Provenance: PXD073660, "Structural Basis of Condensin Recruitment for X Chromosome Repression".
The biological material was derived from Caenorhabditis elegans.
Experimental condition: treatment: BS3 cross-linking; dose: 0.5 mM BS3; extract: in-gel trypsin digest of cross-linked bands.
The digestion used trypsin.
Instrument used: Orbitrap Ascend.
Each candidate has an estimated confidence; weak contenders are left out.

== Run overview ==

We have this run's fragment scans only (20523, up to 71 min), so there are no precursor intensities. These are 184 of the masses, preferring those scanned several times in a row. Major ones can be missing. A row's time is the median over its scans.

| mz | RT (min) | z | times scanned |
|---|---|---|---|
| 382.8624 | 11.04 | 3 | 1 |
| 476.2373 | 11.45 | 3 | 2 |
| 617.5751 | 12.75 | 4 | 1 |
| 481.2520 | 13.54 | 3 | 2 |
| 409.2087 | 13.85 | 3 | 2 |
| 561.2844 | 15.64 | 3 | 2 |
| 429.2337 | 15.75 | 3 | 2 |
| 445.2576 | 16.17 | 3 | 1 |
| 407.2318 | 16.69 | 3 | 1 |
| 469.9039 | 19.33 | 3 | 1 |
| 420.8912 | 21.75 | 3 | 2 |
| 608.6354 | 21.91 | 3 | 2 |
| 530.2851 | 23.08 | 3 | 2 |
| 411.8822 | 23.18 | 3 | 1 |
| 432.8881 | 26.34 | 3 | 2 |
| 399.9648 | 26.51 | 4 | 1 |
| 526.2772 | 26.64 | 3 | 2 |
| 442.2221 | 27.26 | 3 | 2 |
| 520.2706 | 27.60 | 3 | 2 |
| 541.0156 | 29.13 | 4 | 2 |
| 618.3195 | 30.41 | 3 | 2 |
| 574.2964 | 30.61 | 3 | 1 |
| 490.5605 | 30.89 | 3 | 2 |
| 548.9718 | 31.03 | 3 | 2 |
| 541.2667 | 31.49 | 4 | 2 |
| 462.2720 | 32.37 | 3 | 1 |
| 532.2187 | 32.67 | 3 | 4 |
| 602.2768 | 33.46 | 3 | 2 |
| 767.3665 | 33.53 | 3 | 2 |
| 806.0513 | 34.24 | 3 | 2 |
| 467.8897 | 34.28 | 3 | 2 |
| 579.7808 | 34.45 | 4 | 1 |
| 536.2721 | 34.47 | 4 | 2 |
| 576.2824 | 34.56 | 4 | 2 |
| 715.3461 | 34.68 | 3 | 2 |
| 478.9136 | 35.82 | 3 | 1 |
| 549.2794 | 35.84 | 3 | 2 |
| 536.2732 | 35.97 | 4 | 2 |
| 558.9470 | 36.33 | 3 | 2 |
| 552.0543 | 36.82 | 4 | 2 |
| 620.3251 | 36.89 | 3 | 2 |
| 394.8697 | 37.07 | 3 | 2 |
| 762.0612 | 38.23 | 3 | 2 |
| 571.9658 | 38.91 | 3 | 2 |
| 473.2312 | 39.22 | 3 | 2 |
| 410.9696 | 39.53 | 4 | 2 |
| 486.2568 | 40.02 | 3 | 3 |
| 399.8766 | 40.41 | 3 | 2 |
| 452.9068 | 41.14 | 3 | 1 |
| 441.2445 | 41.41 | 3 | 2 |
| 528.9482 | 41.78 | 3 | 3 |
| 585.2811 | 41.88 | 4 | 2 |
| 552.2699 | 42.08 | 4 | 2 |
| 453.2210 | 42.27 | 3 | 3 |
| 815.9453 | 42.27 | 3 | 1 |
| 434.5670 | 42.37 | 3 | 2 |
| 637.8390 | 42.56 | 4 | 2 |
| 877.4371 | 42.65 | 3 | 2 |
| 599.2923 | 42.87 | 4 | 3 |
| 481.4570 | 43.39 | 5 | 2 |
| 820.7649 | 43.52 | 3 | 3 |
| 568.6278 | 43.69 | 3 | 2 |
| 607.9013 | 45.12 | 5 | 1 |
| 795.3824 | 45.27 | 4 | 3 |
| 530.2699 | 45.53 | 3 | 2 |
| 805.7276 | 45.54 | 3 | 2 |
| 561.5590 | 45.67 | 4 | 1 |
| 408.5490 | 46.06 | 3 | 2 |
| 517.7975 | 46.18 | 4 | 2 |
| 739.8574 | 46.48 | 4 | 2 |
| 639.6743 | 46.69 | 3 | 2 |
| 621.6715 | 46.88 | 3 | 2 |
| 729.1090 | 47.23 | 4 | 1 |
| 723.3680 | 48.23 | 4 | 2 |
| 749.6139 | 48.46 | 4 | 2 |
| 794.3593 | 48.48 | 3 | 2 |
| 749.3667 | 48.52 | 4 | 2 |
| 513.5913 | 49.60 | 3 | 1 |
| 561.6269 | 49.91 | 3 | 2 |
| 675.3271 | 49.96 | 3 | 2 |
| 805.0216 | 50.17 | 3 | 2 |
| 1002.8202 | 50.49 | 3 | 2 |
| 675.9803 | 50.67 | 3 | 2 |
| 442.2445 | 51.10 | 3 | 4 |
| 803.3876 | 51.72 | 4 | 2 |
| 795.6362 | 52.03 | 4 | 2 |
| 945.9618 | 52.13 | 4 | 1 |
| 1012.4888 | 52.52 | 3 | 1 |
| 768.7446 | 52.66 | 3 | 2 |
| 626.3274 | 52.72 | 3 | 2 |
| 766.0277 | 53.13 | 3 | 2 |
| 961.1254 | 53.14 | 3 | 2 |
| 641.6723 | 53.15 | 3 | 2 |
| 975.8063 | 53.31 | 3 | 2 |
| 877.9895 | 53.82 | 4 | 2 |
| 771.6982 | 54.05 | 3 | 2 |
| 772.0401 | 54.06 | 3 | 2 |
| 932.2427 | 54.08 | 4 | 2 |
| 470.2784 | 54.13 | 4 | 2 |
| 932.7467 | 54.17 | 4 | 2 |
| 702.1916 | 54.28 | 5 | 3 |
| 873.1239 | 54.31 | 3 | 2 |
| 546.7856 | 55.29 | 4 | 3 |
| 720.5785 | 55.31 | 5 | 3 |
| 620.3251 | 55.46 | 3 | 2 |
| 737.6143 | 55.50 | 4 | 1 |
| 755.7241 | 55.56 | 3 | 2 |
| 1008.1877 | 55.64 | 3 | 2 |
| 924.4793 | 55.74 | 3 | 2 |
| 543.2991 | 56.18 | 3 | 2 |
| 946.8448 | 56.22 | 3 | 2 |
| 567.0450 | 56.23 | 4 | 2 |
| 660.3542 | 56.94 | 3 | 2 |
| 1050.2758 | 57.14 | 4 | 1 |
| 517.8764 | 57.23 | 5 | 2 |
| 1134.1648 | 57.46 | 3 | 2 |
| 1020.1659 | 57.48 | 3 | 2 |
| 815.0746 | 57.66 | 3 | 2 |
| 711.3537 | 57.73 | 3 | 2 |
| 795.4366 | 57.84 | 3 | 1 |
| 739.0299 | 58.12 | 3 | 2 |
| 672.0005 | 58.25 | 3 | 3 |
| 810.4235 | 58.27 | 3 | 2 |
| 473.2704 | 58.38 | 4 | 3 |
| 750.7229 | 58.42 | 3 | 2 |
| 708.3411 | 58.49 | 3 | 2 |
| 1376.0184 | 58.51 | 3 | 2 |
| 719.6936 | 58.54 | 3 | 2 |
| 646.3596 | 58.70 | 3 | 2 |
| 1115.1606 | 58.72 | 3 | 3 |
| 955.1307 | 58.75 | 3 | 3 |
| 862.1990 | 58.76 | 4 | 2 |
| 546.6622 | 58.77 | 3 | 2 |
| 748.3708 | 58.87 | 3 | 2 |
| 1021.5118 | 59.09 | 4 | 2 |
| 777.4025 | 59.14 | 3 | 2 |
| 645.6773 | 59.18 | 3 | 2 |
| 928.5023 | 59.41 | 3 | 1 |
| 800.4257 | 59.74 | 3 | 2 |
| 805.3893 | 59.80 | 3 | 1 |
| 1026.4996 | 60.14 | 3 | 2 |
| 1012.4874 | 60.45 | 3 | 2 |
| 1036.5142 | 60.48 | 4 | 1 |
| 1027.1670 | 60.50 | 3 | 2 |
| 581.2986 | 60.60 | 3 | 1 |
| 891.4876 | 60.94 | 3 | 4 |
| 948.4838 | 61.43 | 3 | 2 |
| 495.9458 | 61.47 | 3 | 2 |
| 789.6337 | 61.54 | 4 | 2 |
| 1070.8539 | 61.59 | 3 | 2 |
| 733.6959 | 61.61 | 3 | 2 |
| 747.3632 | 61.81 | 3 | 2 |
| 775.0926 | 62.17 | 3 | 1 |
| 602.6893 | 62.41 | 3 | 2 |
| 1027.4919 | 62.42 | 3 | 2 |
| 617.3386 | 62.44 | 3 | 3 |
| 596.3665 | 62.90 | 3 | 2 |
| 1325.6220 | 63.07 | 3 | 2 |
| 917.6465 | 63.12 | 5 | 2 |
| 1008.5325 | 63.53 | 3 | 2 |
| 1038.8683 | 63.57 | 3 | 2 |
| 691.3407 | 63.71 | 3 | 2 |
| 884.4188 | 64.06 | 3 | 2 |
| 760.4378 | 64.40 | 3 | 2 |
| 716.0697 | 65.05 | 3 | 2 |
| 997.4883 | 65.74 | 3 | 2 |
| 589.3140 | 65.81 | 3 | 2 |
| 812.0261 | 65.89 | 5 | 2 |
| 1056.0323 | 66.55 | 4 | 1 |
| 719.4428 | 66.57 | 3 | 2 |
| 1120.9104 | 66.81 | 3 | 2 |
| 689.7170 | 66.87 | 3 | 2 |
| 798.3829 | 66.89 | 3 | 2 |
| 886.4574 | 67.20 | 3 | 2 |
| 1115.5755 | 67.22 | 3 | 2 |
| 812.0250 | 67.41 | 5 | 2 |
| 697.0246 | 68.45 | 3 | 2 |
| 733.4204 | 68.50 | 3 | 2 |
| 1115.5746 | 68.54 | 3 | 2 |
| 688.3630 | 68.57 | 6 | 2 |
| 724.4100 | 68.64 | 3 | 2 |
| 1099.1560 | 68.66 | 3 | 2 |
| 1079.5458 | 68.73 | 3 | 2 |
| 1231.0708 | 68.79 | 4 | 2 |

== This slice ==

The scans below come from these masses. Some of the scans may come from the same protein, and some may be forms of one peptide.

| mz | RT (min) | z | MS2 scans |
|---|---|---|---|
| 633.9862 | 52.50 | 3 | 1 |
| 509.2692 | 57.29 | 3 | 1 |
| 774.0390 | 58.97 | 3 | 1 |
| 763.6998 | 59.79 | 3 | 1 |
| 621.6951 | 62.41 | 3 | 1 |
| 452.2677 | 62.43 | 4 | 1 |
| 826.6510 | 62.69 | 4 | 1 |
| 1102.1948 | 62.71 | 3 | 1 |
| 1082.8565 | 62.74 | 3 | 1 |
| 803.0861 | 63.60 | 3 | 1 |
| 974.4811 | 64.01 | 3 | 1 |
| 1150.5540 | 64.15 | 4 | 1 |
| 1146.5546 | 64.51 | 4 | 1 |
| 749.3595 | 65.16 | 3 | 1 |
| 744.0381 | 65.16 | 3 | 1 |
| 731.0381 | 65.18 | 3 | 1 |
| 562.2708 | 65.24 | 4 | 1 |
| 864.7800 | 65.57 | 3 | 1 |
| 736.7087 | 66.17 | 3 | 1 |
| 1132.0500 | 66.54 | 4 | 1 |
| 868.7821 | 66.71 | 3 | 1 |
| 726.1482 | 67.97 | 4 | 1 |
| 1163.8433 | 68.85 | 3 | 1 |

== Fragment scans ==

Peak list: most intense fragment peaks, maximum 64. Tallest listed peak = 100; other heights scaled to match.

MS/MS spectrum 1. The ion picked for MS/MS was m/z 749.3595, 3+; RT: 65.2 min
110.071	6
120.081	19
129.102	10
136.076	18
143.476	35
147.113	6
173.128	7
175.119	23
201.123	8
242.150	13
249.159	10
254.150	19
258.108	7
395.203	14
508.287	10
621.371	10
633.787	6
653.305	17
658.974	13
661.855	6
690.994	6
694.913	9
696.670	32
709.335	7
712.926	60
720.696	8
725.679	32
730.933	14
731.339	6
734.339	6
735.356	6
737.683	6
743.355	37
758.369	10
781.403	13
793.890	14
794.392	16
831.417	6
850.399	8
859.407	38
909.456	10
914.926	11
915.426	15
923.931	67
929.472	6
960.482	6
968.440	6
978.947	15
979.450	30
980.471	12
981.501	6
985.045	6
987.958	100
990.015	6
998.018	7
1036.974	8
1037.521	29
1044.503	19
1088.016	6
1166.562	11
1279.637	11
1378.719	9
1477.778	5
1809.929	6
Candidate: unknown

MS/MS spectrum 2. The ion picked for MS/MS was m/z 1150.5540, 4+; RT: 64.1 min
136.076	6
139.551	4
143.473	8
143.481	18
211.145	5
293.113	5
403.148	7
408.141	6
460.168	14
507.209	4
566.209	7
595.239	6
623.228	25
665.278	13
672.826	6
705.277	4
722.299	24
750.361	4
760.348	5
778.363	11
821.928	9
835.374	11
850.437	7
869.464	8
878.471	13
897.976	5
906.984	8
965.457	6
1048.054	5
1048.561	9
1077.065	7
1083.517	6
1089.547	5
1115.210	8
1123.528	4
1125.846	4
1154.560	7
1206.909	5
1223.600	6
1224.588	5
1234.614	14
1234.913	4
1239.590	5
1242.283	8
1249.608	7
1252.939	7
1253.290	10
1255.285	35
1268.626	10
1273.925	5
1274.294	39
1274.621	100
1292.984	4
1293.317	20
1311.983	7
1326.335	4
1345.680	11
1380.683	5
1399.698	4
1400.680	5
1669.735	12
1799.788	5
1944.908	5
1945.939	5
Candidate: ASDEYVLPPLEANDLDEHLIGK[Carboxymethyl]LPIEPNEMDQTLANM[Oxidation]FDK
Chance of being right: 30%
Alternatives: other (70%)
Fragment ions: 136.076 is imm(Y) | 403.148 is b4 | 408.141 is internal DEY | 507.209 is internal DEYV | 566.209 is b5 | 665.278 is b6 | 760.348 is b7-H2O | 778.363 is b7 | 835.374 is y14++ | 1083.517 is y9 | 1154.560 is y19++ | 1239.590 is b22++ | 1242.283 is y32+++ | 1274.621 is y33+++ | 1399.698 is b13 | 1669.735 is y14 | 1944.908 is y17-CH4SO

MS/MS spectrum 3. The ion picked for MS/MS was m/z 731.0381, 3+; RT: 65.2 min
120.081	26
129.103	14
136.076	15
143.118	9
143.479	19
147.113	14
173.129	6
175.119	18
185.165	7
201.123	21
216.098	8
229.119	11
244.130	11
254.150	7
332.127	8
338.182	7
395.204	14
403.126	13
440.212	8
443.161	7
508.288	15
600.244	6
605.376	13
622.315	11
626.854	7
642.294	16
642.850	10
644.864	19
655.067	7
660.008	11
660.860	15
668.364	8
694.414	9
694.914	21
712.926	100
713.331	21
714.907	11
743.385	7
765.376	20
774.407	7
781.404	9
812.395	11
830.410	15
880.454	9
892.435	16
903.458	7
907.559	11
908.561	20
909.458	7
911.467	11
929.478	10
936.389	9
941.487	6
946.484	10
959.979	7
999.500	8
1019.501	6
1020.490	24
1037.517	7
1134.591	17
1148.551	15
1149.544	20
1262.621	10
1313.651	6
Candidate: unidentified

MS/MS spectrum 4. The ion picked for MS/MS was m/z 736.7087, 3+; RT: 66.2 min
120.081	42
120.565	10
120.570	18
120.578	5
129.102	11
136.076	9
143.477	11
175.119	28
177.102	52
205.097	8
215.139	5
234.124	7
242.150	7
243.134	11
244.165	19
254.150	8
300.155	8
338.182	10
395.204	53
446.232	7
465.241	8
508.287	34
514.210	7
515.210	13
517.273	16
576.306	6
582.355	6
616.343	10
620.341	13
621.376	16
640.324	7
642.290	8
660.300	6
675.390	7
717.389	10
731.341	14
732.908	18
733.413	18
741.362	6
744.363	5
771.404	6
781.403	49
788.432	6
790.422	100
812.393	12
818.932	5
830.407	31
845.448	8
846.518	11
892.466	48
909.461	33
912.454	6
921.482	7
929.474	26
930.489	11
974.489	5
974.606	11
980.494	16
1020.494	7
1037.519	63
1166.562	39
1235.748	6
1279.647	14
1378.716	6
Candidate: ASIQEMAVVLEGAQC[Carbamidomethyl]IIGYR
Chance of being right: 99%
Alternatives: none found
Fragment ions: 136.076 is imm(Y) | 175.119 is y1 | 215.139 is internal LE-CO | 242.150 is internal IQ | 243.134 is internal LE | 244.165 is a3 | 254.150 is b3-H2O | 300.155 is internal LEG | 338.182 is y2 | 395.204 is y3 | 508.287 is y4 | 621.376 is y5 | 640.324 is y11++ | 642.290 is b6-H2O | 660.300 is b6 | 731.341 is b7 | 781.403 is y6 | 812.393 is b8-H2O | 830.407 is b8 | 909.461 is y7 | 912.454 is b9-NH3 | 929.474 is b9 | 980.494 is y8 | 1020.494 is y9-NH3 | 1037.519 is y9 | 1166.562 is y10 | 1279.647 is y11 | 1378.716 is y12

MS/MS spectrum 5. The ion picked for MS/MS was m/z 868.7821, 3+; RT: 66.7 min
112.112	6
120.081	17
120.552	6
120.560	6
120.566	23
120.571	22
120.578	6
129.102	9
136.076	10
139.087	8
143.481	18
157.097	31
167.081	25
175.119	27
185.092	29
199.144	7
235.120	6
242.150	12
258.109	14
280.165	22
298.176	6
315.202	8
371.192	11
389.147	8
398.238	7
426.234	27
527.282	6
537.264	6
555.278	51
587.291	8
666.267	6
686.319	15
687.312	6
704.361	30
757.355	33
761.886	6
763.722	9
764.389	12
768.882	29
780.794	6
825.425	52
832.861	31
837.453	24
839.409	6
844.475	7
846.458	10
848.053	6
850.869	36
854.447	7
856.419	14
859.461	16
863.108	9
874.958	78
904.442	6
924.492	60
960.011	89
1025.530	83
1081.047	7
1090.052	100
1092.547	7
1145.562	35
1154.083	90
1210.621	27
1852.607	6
Candidate: [Delta:H(2)C(2)]-ASIQEMAVVLEGAQC[Carbamidomethyl]IIGYRVDR
Chance of being right: 85%
Alternatives: other (15%)
Fragment ions: 136.076 is imm(Y) | 157.097 is a2 | 167.081 is b2-H2O | 175.119 is y1 | 185.092 is b2 | 199.144 is internal VV | 242.150 is internal IQ | 258.109 is internal QE | 280.165 is b3-H2O | 298.176 is b3 | 371.192 is internal IQE | 389.147 is internal QEM | 398.238 is a4 | 426.234 is b4 | 527.282 is a5 | 537.264 is b5-H2O | 555.278 is b5 | 686.319 is b6 | 704.361 is y12++ | 757.355 is b7 | 768.882 is y13++ | 825.425 is y14++ | 856.419 is b8 | 863.108 is precursor-NH3+++ | 874.958 is y15++ | 924.492 is y16++ | 960.011 is y17++ | 1025.530 is y18++ | 1081.047 is y19-H2O++ | 1090.052 is y19++ | 1145.562 is y20-NH3++ | 1154.083 is y20++ | 1210.621 is y21++

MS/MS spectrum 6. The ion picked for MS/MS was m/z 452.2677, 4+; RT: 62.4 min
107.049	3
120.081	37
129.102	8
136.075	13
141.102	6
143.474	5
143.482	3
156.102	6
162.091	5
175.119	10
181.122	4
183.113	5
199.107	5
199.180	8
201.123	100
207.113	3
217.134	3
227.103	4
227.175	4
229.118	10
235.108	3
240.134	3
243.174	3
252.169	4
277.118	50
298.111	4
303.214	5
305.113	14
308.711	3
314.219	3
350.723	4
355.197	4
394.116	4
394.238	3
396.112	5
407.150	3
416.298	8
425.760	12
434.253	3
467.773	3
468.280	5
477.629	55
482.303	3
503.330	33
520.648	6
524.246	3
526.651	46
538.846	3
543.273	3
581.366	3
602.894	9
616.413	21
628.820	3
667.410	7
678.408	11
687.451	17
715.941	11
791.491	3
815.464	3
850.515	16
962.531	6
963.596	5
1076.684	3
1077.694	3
Candidate: DIFPEKLIYALSIKR
Chance of being right: 99%
Alternatives: none found
Fragment ions: 120.081 is imm(F) | 136.075 is imm(Y) | 175.119 is y1 | 199.107 is internal PE-CO | 199.180 is internal LI-CO | 201.123 is a2 | 207.113 is internal YA-CO | 227.103 is internal PE | 227.175 is internal LI | 229.118 is b2 | 235.108 is internal YA | 252.169 is y4++ | 303.214 is y2 | 308.711 is y5++ | 355.197 is internal PEK | 416.298 is y3 | 425.760 is y7++ | 468.280 is internal PEKL | 477.629 is y12+++ | 482.303 is y8++ | 503.330 is y4 | 526.651 is y13+++ | 538.846 is y9++ | 581.366 is internal PEKLI | 602.894 is y10++ | 616.413 is y5 | 667.410 is y11++ | 687.451 is y6 | 715.941 is y12++ | 850.515 is y7 | 963.596 is y8 | 1076.684 is y9 | 1077.694 is y9 isotope

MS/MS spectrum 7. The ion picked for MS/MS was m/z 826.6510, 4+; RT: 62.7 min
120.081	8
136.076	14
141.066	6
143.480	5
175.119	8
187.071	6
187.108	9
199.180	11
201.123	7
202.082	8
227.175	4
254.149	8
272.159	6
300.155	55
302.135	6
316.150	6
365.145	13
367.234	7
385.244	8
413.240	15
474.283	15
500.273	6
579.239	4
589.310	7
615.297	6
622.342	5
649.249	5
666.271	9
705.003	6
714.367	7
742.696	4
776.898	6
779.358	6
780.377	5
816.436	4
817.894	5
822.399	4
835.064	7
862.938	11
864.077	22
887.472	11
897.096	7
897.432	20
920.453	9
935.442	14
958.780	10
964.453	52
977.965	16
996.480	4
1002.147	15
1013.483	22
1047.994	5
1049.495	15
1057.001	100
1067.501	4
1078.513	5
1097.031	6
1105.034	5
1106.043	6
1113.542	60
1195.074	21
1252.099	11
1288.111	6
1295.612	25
Candidate: ADLLSDVSNYISADDTAH[Carbamidomethyl]DLKDANIDWLR
Chance of being right: 45%
Alternatives: ADLLSDVSNYISADDTAHD[Carbamidomethyl]LKDANIDWLR (20%); ADLLSDVSNYISADDTAHDLK[Carbamidomethyl]DANIDWLR (5%); other (30%)
Fragment ions (first sequence): 136.076 is imm(Y) | 175.119 is y1 | 187.071 is b2 | 187.108 is internal VS | 199.180 is internal LL-CO | 201.123 is internal LS | 202.082 is internal SN | 227.175 is internal LL | 272.159 is a3 | 300.155 is b3 | 302.135 is internal SDV | 316.150 is internal LSD | 365.145 is internal SNY | 385.244 is a4 | 413.240 is b4 | 474.283 is y3 | 500.273 is b5 | 589.310 is y4 | 615.297 is b6 | 622.342 is y10++ | 705.003 is y18+++ | 714.367 is b7 | 742.696 is y19+++ | 776.898 is y12++ | 816.436 is y6 | 822.399 is precursor-NH3++++ | 835.064 is y21+++ | 862.938 is y14++ | 864.077 is y22+++ | 887.472 is y7 | 897.096 is y23+++ | 897.432 is b9-H2O | 920.453 is y15++ | 935.442 is y24+++ | 964.453 is y25+++ | 977.965 is y16++ | 1002.147 is y26+++ | 1013.483 is y17++ | 1047.994 is y18-H2O++ | 1057.001 is y18++ | 1078.513 is b10 | 1105.034 is y19-NH3++ | 1113.542 is y19++ | 1195.074 is y20++ | 1252.099 is y21++ | 1295.612 is y22++

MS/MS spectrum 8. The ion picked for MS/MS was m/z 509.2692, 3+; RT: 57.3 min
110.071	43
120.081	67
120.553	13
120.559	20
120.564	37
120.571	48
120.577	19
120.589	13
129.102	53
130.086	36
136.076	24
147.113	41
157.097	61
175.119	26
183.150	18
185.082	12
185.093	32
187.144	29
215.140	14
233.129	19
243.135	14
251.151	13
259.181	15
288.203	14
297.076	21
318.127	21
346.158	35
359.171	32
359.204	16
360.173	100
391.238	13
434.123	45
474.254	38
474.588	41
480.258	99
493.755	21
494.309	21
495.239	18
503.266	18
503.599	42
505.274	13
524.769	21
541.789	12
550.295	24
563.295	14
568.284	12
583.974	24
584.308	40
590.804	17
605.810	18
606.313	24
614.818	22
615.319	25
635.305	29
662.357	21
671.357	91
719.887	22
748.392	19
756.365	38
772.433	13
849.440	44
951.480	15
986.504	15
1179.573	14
Candidate: SPLEIHTIEDMIK
Chance of being right: 99%
Alternatives: none found
Fragment ions: 110.071 is imm(H) | 129.102 is y1-H2O | 130.086 is y1-NH3 | 147.113 is y1 | 157.097 is a2 | 185.093 is b2 | 391.238 is y3 | 480.258 is y12+++ | 493.755 is y8++ | 503.266 is precursor-H2O+++ | 503.599 is precursor-NH3+++ | 541.789 is y9-NH3++ | 550.295 is y9++ | 568.284 is b10++ | 605.810 is y10-H2O++ | 606.313 is y10-H2O++ isotope | 614.818 is y10++ | 615.319 is y10++ isotope | 635.305 is y5 | 662.357 is y11-H2O++ | 671.357 is y11++ | 719.887 is y12++ | 748.392 is y6 | 849.440 is y7 | 986.504 is y8

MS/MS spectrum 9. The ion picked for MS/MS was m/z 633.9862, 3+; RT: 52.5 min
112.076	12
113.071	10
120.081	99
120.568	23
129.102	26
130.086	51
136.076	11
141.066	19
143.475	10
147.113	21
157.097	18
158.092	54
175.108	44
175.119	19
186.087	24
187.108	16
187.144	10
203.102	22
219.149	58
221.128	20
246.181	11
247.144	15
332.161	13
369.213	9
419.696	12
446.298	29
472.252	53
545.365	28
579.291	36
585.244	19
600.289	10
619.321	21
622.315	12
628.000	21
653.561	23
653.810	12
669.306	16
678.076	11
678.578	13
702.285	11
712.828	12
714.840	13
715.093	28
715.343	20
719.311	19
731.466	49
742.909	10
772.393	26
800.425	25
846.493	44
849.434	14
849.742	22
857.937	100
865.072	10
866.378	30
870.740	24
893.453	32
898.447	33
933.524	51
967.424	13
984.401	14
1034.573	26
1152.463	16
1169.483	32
Candidate: NADDRFFTSDVSVSLVK
Chance of being right: 99%
Alternatives: none found
Fragment ions: 120.081 is imm(F) | 129.102 is y1-H2O | 130.086 is y1-NH3 | 147.113 is y1 | 158.092 is a2 | 186.087 is b2 | 187.108 is internal VS | 246.181 is y2 | 446.298 is y4 | 545.365 is y5 | 585.244 is b10++ | 702.285 is b6-NH3 | 719.311 is b6 | 731.466 is y7 | 742.909 is y13++ | 800.425 is y14++ | 846.493 is y8 | 857.937 is y15++ | 866.378 is b7 | 893.453 is y16++ | 933.524 is y9 | 967.424 is b8 | 1034.573 is y10 | 1152.463 is b10-NH3 | 1169.483 is b10

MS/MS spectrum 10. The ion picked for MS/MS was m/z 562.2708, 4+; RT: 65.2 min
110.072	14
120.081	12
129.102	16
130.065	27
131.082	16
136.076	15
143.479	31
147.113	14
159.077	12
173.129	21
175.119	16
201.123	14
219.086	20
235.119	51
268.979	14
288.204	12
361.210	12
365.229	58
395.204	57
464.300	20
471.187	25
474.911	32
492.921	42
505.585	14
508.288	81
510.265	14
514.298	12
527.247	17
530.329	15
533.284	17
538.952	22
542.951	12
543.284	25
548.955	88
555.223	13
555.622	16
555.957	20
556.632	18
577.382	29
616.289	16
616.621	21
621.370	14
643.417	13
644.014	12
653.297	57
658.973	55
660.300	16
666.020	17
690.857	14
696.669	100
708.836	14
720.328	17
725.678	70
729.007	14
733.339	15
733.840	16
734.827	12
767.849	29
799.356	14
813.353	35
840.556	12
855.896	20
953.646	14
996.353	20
Candidate: ASIQEMAVVLEGAQC[Carbamidomethyl]IIGYR plus a calcium ion in place of two protons (+37.947 Da), site not determined
Chance of being right: 40%
Alternatives: other (60%)
Fragment ions: 131.082 is a2 | 136.076 is imm(Y) | 159.077 is b2 | 175.119 is y1 | 395.204 is y3 | 508.288 is y4 | 621.370 is y5 | 660.300 is b6 | 708.836 is y12++

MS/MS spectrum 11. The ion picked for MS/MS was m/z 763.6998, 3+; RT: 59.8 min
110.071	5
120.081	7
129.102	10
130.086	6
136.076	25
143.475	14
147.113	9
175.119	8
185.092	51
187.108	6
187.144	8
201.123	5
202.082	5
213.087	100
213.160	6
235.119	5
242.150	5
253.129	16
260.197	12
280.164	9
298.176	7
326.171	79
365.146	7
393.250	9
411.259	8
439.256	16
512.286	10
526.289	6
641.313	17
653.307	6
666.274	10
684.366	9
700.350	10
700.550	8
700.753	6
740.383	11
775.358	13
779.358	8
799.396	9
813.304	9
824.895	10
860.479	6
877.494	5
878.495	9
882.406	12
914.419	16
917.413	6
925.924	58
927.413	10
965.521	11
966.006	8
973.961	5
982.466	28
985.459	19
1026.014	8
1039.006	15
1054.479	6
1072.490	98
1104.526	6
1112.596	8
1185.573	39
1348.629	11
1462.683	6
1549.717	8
Candidate: [Delta:H(2)C(2)]-ADLLSDVSNYISADDTAHDLK
Chance of being right: 85%
Alternatives: other (15%)
Fragment ions: 110.071 is imm(H) | 129.102 is y1-H2O | 130.086 is y1-NH3 | 136.076 is imm(Y) | 147.113 is y1 | 185.092 is a2 | 187.108 is internal VS | 201.123 is internal LS | 202.082 is internal SN | 213.087 is b2 | 260.197 is y2 | 298.176 is a3 | 326.171 is b3 | 365.146 is internal SNY | 411.259 is a4 | 439.256 is b4 | 512.286 is y4 | 526.289 is b5 | 641.313 is b6 | 684.366 is y6 | 740.383 is b7 | 775.358 is y14++ | 799.396 is y7 | 824.895 is y15++ | 882.406 is y16++ | 914.419 is y8 | 917.413 is y17-NH3++ | 925.924 is y17++ | 973.961 is y18-NH3++ | 982.466 is y18++ | 985.459 is y9 | 1039.006 is y19++ | 1054.479 is y10-H2O | 1072.490 is y10 | 1104.526 is b10 | 1185.573 is y11 | 1348.629 is y12 | 1462.683 is y13 | 1549.717 is y14

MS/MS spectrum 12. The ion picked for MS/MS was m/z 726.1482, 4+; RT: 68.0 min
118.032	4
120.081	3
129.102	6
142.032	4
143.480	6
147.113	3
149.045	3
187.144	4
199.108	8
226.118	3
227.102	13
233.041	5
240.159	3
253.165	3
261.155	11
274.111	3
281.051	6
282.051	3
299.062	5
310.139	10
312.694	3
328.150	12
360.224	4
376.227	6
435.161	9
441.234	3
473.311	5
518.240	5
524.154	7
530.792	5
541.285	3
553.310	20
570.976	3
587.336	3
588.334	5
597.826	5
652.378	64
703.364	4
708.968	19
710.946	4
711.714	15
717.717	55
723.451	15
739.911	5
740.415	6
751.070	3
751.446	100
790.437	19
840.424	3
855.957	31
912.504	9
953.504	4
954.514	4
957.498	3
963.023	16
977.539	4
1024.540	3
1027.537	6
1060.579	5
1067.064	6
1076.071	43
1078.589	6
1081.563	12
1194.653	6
Candidate: IRPADVVPETIMTK[Formyl]IGAHIDDIVNKK
Chance of being right: 30%
Alternatives: other (70%)
Fragment ions: 129.102 is y1-H2O | 147.113 is y1 | 199.108 is internal PE-CO | 227.102 is internal PE | 253.165 is b2-NH3 | 310.139 is internal PET-H2O | 328.150 is internal PET | 376.227 is b7++ | 441.234 is internal PETI | 530.792 is b10-H2O++ | 553.310 is b5 | 570.976 is y15+++ | 587.336 is b11-H2O++ | 652.378 is b6 | 717.717 is y19+++ | 723.451 is a7 | 739.911 is y13++ | 740.415 is y13++ isotope | 751.446 is b7 | 790.437 is b14++ | 855.957 is y15++ | 912.504 is y16++ | 954.514 is y17-NH3++ | 963.023 is y17++ | 977.539 is b9 | 1027.537 is y18++ | 1060.579 is b10-H2O | 1067.064 is y19-H2O++ | 1076.071 is y19++ | 1078.589 is b10

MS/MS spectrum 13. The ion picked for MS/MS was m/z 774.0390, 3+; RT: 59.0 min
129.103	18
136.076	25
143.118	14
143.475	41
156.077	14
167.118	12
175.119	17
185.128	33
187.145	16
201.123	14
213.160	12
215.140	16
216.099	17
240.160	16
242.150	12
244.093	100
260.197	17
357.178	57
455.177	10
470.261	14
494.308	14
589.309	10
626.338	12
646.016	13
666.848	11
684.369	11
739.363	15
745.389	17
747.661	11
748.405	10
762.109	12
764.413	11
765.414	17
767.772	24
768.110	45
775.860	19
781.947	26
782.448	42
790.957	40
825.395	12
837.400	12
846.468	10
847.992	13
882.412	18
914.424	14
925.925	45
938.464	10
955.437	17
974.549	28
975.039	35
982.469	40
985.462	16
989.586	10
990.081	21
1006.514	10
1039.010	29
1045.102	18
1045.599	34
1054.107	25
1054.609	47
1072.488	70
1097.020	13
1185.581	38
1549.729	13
Candidate: AD[Carbamidomethyl]LLSDVSNYISADDTAHDLK
Chance of being right: 40%
Alternatives: [Carbamidomethyl]-ADLLSDVSNYISADDTAHDLK (30%); other (30%)
Fragment ions (first sequence): 129.103 is y1-H2O | 136.076 is imm(Y) | 216.099 is a2 | 244.093 is b2 | 260.197 is y2 | 357.178 is b3 | 470.261 is b4 | 684.369 is y6 | 882.412 is y16++ | 914.424 is y8 | 925.925 is y17++ | 955.437 is b9-NH3 | 982.469 is y18++ | 985.462 is y9 | 1039.010 is y19++ | 1072.488 is y10 | 1185.581 is y11 | 1549.729 is y14

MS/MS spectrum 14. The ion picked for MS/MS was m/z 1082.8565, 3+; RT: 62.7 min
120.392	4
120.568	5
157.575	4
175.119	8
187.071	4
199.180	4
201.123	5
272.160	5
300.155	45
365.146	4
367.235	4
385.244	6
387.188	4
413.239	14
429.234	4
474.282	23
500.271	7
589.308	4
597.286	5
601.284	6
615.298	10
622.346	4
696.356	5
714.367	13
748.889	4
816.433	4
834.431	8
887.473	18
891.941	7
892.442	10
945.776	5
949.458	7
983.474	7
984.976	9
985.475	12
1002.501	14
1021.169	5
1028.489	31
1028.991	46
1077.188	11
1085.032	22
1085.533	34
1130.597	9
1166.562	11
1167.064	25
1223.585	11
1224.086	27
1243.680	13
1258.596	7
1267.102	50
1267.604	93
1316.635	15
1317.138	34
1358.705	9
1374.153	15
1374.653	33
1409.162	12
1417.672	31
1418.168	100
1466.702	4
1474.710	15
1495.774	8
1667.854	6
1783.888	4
Candidate: ADLLSDVSNYISADDTAHDLKDANIDWLR
Chance of being right: 99%
Alternatives: none found
Fragment ions: 175.119 is y1 | 187.071 is b2 | 201.123 is internal LS | 272.160 is a3 | 300.155 is b3 | 365.146 is internal SNY | 385.244 is a4 | 387.188 is internal ISAD | 413.239 is b4 | 429.234 is internal DLLS | 474.282 is y3 | 500.271 is b5 | 589.308 is y4 | 597.286 is b6-H2O | 615.298 is b6 | 622.346 is y10++ | 696.356 is b7-H2O | 714.367 is b7 | 816.433 is y6 | 834.431 is y14++ | 887.473 is y7 | 891.941 is y15++ | 892.442 is y15++ isotope | 949.458 is y16++ | 984.976 is y17++ | 985.475 is y8-NH3 | 1002.501 is y8 | 1028.489 is y18++ | 1028.991 is y18++ isotope | 1077.188 is precursor-NH3+++ | 1085.032 is y19++ | 1085.533 is y19++ isotope | 1130.597 is y9 | 1166.562 is y20++ | 1167.064 is y20++ isotope | 1223.585 is y21++ | 1224.086 is y21++ isotope | 1243.680 is y10 | 1258.596 is y22-NH3++ | 1267.102 is y22++ | 1267.604 is y22++ isotope | 1316.635 is y23++ | 1317.138 is y23++ isotope | 1358.705 is y11 | 1374.153 is y24++ | 1374.653 is y24++ isotope | 1409.162 is y25-NH3++ | 1417.672 is y25++ | 1418.168 is y25++ isotope | 1495.774 is y12 | 1667.854 is y14

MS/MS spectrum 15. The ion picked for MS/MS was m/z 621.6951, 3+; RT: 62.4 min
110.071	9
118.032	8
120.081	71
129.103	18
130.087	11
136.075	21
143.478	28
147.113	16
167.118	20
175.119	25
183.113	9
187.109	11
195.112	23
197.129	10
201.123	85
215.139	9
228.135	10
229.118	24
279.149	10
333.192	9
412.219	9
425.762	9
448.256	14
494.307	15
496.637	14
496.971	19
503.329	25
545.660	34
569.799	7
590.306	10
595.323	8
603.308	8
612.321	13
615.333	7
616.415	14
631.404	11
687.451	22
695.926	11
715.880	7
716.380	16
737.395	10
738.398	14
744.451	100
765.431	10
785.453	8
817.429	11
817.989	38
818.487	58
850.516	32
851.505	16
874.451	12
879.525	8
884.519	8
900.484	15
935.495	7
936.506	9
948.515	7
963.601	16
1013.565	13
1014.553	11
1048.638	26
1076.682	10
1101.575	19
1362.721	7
Compared with scan 6, the neutral mass is about 57.02 Da heavier. Recurring here: scan 6's y1, y4, y5, y6, y7, y7++, y8 and y9. Moved by the same mass, divided by the ion's charge: that scan's y10++ to 631.404, y11++ to 695.926, y12++ to 744.451, y12+++ to 496.637, y13+++ to 545.660.
Candidate: DIFPEK[Carbamidomethyl]LIYALSIKR
Chance of being right: 90%
Alternatives: none found
Fragment ions: 120.081 is imm(F) | 136.075 is imm(Y) | 175.119 is y1 | 201.123 is a2 | 229.118 is b2 | 412.219 is internal PEK[Carbamidomethyl] | 425.762 is y7++ | 496.637 is y12+++ | 496.971 is y12+++ isotope | 503.329 is y4 | 545.660 is y13+++ | 615.333 is b10-H2O++ | 616.415 is y5 | 631.404 is y10++ | 687.451 is y6 | 695.926 is y11++ | 715.880 is b12-NH3++ | 744.451 is y12++ | 817.989 is y13++ | 818.487 is y13++ isotope | 850.516 is y7 | 900.484 is b7 | 963.601 is y8 | 1013.565 is b8 | 1076.682 is y9

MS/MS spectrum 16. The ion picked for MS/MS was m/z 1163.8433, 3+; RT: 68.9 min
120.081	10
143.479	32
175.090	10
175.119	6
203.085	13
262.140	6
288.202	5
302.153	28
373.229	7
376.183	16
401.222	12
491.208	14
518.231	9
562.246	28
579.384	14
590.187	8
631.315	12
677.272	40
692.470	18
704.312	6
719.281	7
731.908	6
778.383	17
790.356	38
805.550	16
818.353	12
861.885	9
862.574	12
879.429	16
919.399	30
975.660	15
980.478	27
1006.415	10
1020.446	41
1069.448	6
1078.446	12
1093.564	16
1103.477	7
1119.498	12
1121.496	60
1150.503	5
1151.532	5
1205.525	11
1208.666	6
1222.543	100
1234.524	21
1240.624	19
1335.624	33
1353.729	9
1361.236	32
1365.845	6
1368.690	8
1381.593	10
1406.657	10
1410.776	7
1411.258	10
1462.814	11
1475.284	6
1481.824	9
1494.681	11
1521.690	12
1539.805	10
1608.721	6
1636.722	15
Candidate: MAVVDGMNGMLDFLNNMDDALTTTELDADNDK
Chance of being right: 99%
Alternatives: none found
Fragment ions: 120.081 is imm(F) | 175.090 is a2 | 203.085 is b2 | 262.140 is y2 | 302.153 is b3 | 373.229 is a4 | 376.183 is y3 | 401.222 is b4 | 491.208 is y4 | 562.246 is y5 | 677.272 is y6 | 704.312 is b7 | 790.356 is y7 | 818.353 is b8 | 919.399 is y8 | 1006.415 is b10 | 1020.446 is y9 | 1103.477 is y10-H2O | 1119.498 is b11 | 1121.496 is y10 | 1205.525 is y11-NH3 | 1222.543 is y11 | 1234.524 is b12 | 1335.624 is y12 | 1381.593 is b13 | 1406.657 is y13 | 1494.681 is b14 | 1521.690 is y14 | 1608.721 is b15 | 1636.722 is y15

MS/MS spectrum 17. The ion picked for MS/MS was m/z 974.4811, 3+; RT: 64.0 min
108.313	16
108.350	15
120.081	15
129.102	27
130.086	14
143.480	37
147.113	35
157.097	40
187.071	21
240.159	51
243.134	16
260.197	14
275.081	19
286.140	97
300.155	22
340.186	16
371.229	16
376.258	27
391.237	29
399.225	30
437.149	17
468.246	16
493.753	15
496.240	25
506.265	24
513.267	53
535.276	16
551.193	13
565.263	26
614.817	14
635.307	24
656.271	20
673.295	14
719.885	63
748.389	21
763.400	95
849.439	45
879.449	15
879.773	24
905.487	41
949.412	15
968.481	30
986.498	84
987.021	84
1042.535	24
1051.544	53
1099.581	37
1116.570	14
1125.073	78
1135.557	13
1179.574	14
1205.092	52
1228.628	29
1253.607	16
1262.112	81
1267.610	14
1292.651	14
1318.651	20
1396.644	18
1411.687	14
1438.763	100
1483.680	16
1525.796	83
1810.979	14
Compared with scan 8, the neutral mass is about 1395.64 Da heavier. Recurring here: that scan's y3, y5, y6, y7, y8, y8++, y10++ and y12++.
Candidate: [Formyl]-KVGELNC[Carbamidomethyl]FEYKSPLEIHTIEDMIK
Chance of being right: 60%
Alternatives: KVGELNC[Carbamidomethyl]FEYK[Formyl]SPLEIHTIEDMIK (25%); other (15%)
Fragment ions (first sequence): 120.081 is imm(F) | 129.102 is a1 | 130.086 is y1-NH3 | 147.113 is y1 | 157.097 is b1 | 187.071 is internal GE | 243.134 is internal EL | 260.197 is y2 | 275.081 is internal NC[Carbamidomethyl] | 286.140 is internal VGE | 300.155 is internal GEL | 340.186 is internal PLE | 391.237 is y3 | 399.225 is internal VGEL | 437.149 is internal C[Carbamidomethyl]FE | 493.753 is y8++ | 506.265 is y4 | 551.193 is internal NC[Carbamidomethyl]FE | 614.817 is y10++ | 635.307 is y5 | 719.885 is y12++ | 748.389 is y6 | 763.400 is y13++ | 849.439 is y7 | 968.481 is b16++ | 986.498 is y8 | 1099.581 is y9 | 1135.557 is b19-NH3++ | 1228.628 is y10 | 1438.763 is y12 | 1483.680 is b12 | 1525.796 is y13

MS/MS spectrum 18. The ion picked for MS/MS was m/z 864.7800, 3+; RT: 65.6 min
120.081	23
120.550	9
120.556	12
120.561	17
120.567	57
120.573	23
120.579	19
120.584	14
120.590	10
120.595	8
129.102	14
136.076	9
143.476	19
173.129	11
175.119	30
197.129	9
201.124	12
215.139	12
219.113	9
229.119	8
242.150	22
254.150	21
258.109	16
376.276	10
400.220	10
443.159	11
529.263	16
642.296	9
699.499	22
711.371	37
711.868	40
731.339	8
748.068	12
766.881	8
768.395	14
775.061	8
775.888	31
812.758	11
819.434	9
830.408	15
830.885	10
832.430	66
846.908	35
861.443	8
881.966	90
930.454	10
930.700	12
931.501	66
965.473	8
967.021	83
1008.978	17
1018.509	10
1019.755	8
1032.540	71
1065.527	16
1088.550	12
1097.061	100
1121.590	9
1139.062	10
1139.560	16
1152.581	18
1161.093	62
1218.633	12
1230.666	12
Candidate: ASIQEMAVVLEGAQC[Carbamidomethyl]IIGYR[Methyl]VDR
Chance of being right: 30%
Alternatives: other (70%)
Fragment ions: 136.076 is imm(Y) | 173.129 is internal SI-CO | 175.119 is y1 | 201.124 is internal SI | 242.150 is internal IQ | 254.150 is b3-H2O | 258.109 is internal QE | 400.220 is b4 | 529.263 is b5 | 642.296 is b6-H2O | 711.371 is y12++ | 711.868 is y12++ isotope | 731.339 is b7 | 766.881 is y13-H2O++ | 775.888 is y13++ | 830.408 is b8 | 832.430 is y14++ | 881.966 is y15++ | 931.501 is y16++ | 967.021 is y17++ | 1032.540 is y18++ | 1088.550 is y19-NH3++ | 1097.061 is y19++ | 1152.581 is y20-NH3++ | 1161.093 is y20++

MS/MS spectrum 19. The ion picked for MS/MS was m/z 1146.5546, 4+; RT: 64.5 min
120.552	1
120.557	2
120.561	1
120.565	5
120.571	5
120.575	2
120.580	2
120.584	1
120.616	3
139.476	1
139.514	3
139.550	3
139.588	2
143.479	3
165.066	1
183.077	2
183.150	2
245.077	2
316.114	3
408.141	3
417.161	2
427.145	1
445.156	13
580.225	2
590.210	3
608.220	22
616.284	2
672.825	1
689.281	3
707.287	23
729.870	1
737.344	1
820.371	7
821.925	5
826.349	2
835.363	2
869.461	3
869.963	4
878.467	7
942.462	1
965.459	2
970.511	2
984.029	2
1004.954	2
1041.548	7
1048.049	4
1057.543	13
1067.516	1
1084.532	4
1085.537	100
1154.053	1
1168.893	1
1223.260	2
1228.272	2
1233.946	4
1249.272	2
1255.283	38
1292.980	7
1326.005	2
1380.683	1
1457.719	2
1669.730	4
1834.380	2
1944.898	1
Candidate: [Acetyl]-ASDEYVLPPLEANDLDEHLIGKLPIEPNEM[Oxidation]DQTLANMFDK
Chance of being right: 30%
Alternatives: other (70%)
Fragment ions: 183.077 is b2-H2O | 245.077 is internal DE | 316.114 is b3 | 408.141 is internal DEY | 417.161 is a4 | 427.145 is b4-H2O | 445.156 is b4 | 580.225 is a5 | 590.210 is b5-H2O | 608.220 is b5 | 689.281 is b6-H2O | 707.287 is b6 | 820.371 is b7 | 826.349 is y14-H2O++ | 835.363 is y14++ | 1004.954 is y17++ | 1067.516 is y9 | 1085.537 is b29+++ | 1154.053 is y20++ | 1249.272 is b33+++ | 1255.283 is y33+++ | 1292.980 is y34+++ | 1326.005 is y35+++ | 1669.730 is y14 | 1944.898 is y17-CH4SO

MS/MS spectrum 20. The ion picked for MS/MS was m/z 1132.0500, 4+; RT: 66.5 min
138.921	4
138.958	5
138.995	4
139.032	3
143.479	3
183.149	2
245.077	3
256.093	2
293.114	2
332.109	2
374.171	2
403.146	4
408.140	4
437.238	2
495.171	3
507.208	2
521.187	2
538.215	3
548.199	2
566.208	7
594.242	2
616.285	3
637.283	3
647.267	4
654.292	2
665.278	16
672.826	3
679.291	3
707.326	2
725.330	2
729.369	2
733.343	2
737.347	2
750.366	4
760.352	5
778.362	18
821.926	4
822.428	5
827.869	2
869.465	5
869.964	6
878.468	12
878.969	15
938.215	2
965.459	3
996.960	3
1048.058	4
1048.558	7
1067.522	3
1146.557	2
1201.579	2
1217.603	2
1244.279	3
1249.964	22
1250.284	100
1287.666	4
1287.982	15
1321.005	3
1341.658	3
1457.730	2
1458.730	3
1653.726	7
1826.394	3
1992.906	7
Candidate: ASDEYVLPPLEANDLDEHLIGKLPIEPNEMDQTLANMFDK
Chance of being right: 90%
Alternatives: none found
Fragment ions: 256.093 is b3-H2O | 332.109 is internal SDE | 403.146 is b4 | 408.140 is internal DEY | 437.238 is internal PPLE | 495.171 is internal SDEY | 507.208 is internal DEYV | 538.215 is a5 | 548.199 is b5-H2O | 566.208 is b5 | 637.283 is a6 | 647.267 is b6-H2O | 654.292 is y5 | 665.278 is b6 | 725.330 is y6 | 750.366 is a7 | 760.352 is b7-H2O | 778.362 is b7 | 996.960 is y17++ | 1067.522 is y9 | 1146.557 is b21++ | 1217.603 is y32+++ | 1653.726 is y14 | 1992.906 is y17

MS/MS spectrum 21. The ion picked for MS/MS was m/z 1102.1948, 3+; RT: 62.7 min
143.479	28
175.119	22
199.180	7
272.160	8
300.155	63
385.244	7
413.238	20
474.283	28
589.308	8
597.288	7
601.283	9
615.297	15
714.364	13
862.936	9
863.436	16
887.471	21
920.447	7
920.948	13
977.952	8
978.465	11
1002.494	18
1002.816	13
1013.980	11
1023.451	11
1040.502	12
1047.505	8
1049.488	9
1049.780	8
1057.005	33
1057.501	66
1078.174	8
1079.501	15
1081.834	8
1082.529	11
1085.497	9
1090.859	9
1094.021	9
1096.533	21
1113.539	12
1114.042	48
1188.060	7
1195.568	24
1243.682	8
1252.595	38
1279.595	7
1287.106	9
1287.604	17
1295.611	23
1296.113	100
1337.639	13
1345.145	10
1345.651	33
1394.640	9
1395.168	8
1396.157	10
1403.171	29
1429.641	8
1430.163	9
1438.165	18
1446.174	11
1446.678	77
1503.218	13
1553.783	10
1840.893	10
Candidate: ADLLSDVSNYISADDTAHDLK[Carboxymethyl]DANIDWLR
Chance of being right: 40%
Alternatives: other (60%)
Fragment ions: 175.119 is y1 | 272.160 is a3 | 300.155 is b3 | 385.244 is a4 | 413.238 is b4 | 474.283 is y3 | 589.308 is y4 | 597.288 is b6-H2O | 615.297 is b6 | 714.364 is b7 | 863.436 is y14++ | 887.471 is y7 | 920.948 is y15++ | 978.465 is y16++ | 1002.494 is y8 | 1013.980 is y17++ | 1057.501 is y18++ | 1096.533 is precursor-NH3+++ | 1114.042 is y19++ | 1195.568 is y20++ | 1252.595 is y21++ | 1287.106 is y22-H2O++ | 1287.604 is y22-NH3++ | 1296.113 is y22++ | 1345.651 is y23++ | 1394.640 is y24-NH3++ | 1403.171 is y24++ | 1438.165 is y25-NH3++ | 1446.678 is y25++ | 1503.218 is y26++ | 1553.783 is y12 | 1840.893 is y15

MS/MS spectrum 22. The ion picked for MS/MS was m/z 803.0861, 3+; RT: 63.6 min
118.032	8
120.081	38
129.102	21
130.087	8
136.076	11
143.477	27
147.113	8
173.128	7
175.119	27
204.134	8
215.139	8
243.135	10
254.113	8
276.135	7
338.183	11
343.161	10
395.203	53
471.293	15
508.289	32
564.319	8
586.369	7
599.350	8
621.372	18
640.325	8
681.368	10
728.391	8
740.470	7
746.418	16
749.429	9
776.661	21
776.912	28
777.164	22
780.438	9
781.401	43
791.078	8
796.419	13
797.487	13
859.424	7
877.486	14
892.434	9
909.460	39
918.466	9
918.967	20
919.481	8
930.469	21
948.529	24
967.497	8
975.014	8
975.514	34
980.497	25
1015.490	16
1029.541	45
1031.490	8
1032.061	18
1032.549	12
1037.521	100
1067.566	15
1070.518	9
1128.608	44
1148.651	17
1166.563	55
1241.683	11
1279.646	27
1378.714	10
Relative to scan 4, this peptide measures about 199.13 Da heavier. Shared peaks include scan 4's y6, y7, y8, y9, y10, y11, y11++ and y12. Moved by the same mass: scan 4's b7 to 930.469 (b9 here), b8 to 1029.541 (b10 here), b9 to 1128.608 (b11 here).
Candidate: AKASIQEMAVVLEGAQC[Carbamidomethyl]IIGYR
Chance of being right: 99%
Alternatives: none found
Fragment ions: 136.076 is imm(Y) | 175.119 is y1 | 215.139 is internal LE-CO | 243.135 is internal LE | 338.183 is y2 | 395.203 is y3 | 471.293 is b5 | 508.289 is y4 | 599.350 is b6 | 621.372 is y5 | 640.325 is y11++ | 728.391 is b7 | 781.401 is y6 | 892.434 is y7-NH3 | 909.460 is y7 | 930.469 is b9 | 980.497 is y8 | 1029.541 is b10 | 1037.521 is y9 | 1128.608 is b11 | 1166.563 is y10 | 1241.683 is b12 | 1279.646 is y11 | 1378.714 is y12

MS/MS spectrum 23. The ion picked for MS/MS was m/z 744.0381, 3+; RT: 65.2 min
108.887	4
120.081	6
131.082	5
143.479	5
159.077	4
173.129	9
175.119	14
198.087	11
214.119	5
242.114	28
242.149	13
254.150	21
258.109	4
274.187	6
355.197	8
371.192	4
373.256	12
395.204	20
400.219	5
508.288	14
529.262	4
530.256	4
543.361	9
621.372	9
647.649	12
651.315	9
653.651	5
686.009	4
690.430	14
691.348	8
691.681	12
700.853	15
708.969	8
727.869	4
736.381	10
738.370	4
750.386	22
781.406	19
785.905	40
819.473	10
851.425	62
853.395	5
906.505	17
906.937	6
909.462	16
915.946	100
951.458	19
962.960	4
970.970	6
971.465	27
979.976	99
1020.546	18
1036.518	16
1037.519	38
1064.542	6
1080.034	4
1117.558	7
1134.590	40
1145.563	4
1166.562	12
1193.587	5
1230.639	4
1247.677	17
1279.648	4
Candidate: no peptide assigned

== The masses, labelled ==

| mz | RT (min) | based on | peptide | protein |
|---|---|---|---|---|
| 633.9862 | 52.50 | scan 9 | NADDRFFTSDVSVSLVK | dpy-26 |
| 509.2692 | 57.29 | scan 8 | SPLEIHTIEDMIK | dpy-26 |
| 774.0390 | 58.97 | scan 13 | AD[Carbamidomethyl]LLSDVSNYISADDTAHDLK (only a guess) | dpy-26, if the peptide is right |
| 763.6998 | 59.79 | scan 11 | [Delta:H(2)C(2)]-ADLLSDVSNYISADDTAHDLK | dpy-26 |
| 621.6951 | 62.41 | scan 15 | DIFPEK[Carbamidomethyl]LIYALSIKR | dpy-26 |
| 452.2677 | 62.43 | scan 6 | DIFPEKLIYALSIKR | dpy-26 |
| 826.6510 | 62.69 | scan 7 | ADLLSDVSNYISADDTAH[Carbamidomethyl]DLKDANIDWLR (only a guess) | dpy-26, if the peptide is right |
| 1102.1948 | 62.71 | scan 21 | ADLLSDVSNYISADDTAHDLK[Carboxymethyl]DANIDWLR (only a guess) | dpy-26, if the peptide is right |
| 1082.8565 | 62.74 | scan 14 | ADLLSDVSNYISADDTAHDLKDANIDWLR | dpy-26 |
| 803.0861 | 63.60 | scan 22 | AKASIQEMAVVLEGAQC[Carbamidomethyl]IIGYR | dpy-26 |
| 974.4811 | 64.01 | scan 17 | [Formyl]-KVGELNC[Carbamidomethyl]FEYKSPLEIHTIEDMIK (site uncertain) | dpy-26 |
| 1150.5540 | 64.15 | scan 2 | ASDEYVLPPLEANDLDEHLIGK[Carboxymethyl]LPIEPNEMDQTLANM[Oxidation]FDK (only a guess) | dpy-26, if the peptide is right |
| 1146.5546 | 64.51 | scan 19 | [Acetyl]-ASDEYVLPPLEANDLDEHLIGKLPIEPNEM[Oxidation]DQTLANMFDK (only a guess) | dpy-26, if the peptide is right |
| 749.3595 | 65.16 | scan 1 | unlabelled | - |
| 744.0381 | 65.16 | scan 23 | unlabelled | - |
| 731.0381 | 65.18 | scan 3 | unlabelled | - |
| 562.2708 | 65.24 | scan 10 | ASIQEMAVVLEGAQC[Carbamidomethyl]IIGYR with a calcium ion in place of two protons (+37.947 Da); the site is not settled (only a guess) | dpy-26, if the peptide is right |
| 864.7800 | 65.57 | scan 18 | ASIQEMAVVLEGAQC[Carbamidomethyl]IIGYR[Methyl]VDR (only a guess) | dpy-26, if the peptide is right |
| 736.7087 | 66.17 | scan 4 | ASIQEMAVVLEGAQC[Carbamidomethyl]IIGYR | dpy-26 |
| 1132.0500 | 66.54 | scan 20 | ASDEYVLPPLEANDLDEHLIGKLPIEPNEMDQTLANMFDK | dpy-26 |
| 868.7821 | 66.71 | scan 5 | [Delta:H(2)C(2)]-ASIQEMAVVLEGAQC[Carbamidomethyl]IIGYRVDR | dpy-26 |
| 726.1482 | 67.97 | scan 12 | IRPADVVPETIMTK[Formyl]IGAHIDDIVNKK (only a guess) | dpy-26, if the peptide is right |
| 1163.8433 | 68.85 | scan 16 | MAVVDGMNGMLDFLNNMDDALTTTELDADNDK | dpy-26 |

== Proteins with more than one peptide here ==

- Scans 4, 5, 6, 8, 9, 11, 14, 15, 16, 17, 20 and 22: 11 peptides of Condensin complex subunit dpy-26 (dpy-26, G5EGE9). These scans cover residues 66-114, 153-184, 215-229, 235-263, 309-325 and 444-483 of its 1263 residues. Scans 2, 7, 10, 12, 13, 18, 19 and 21 may belong here too.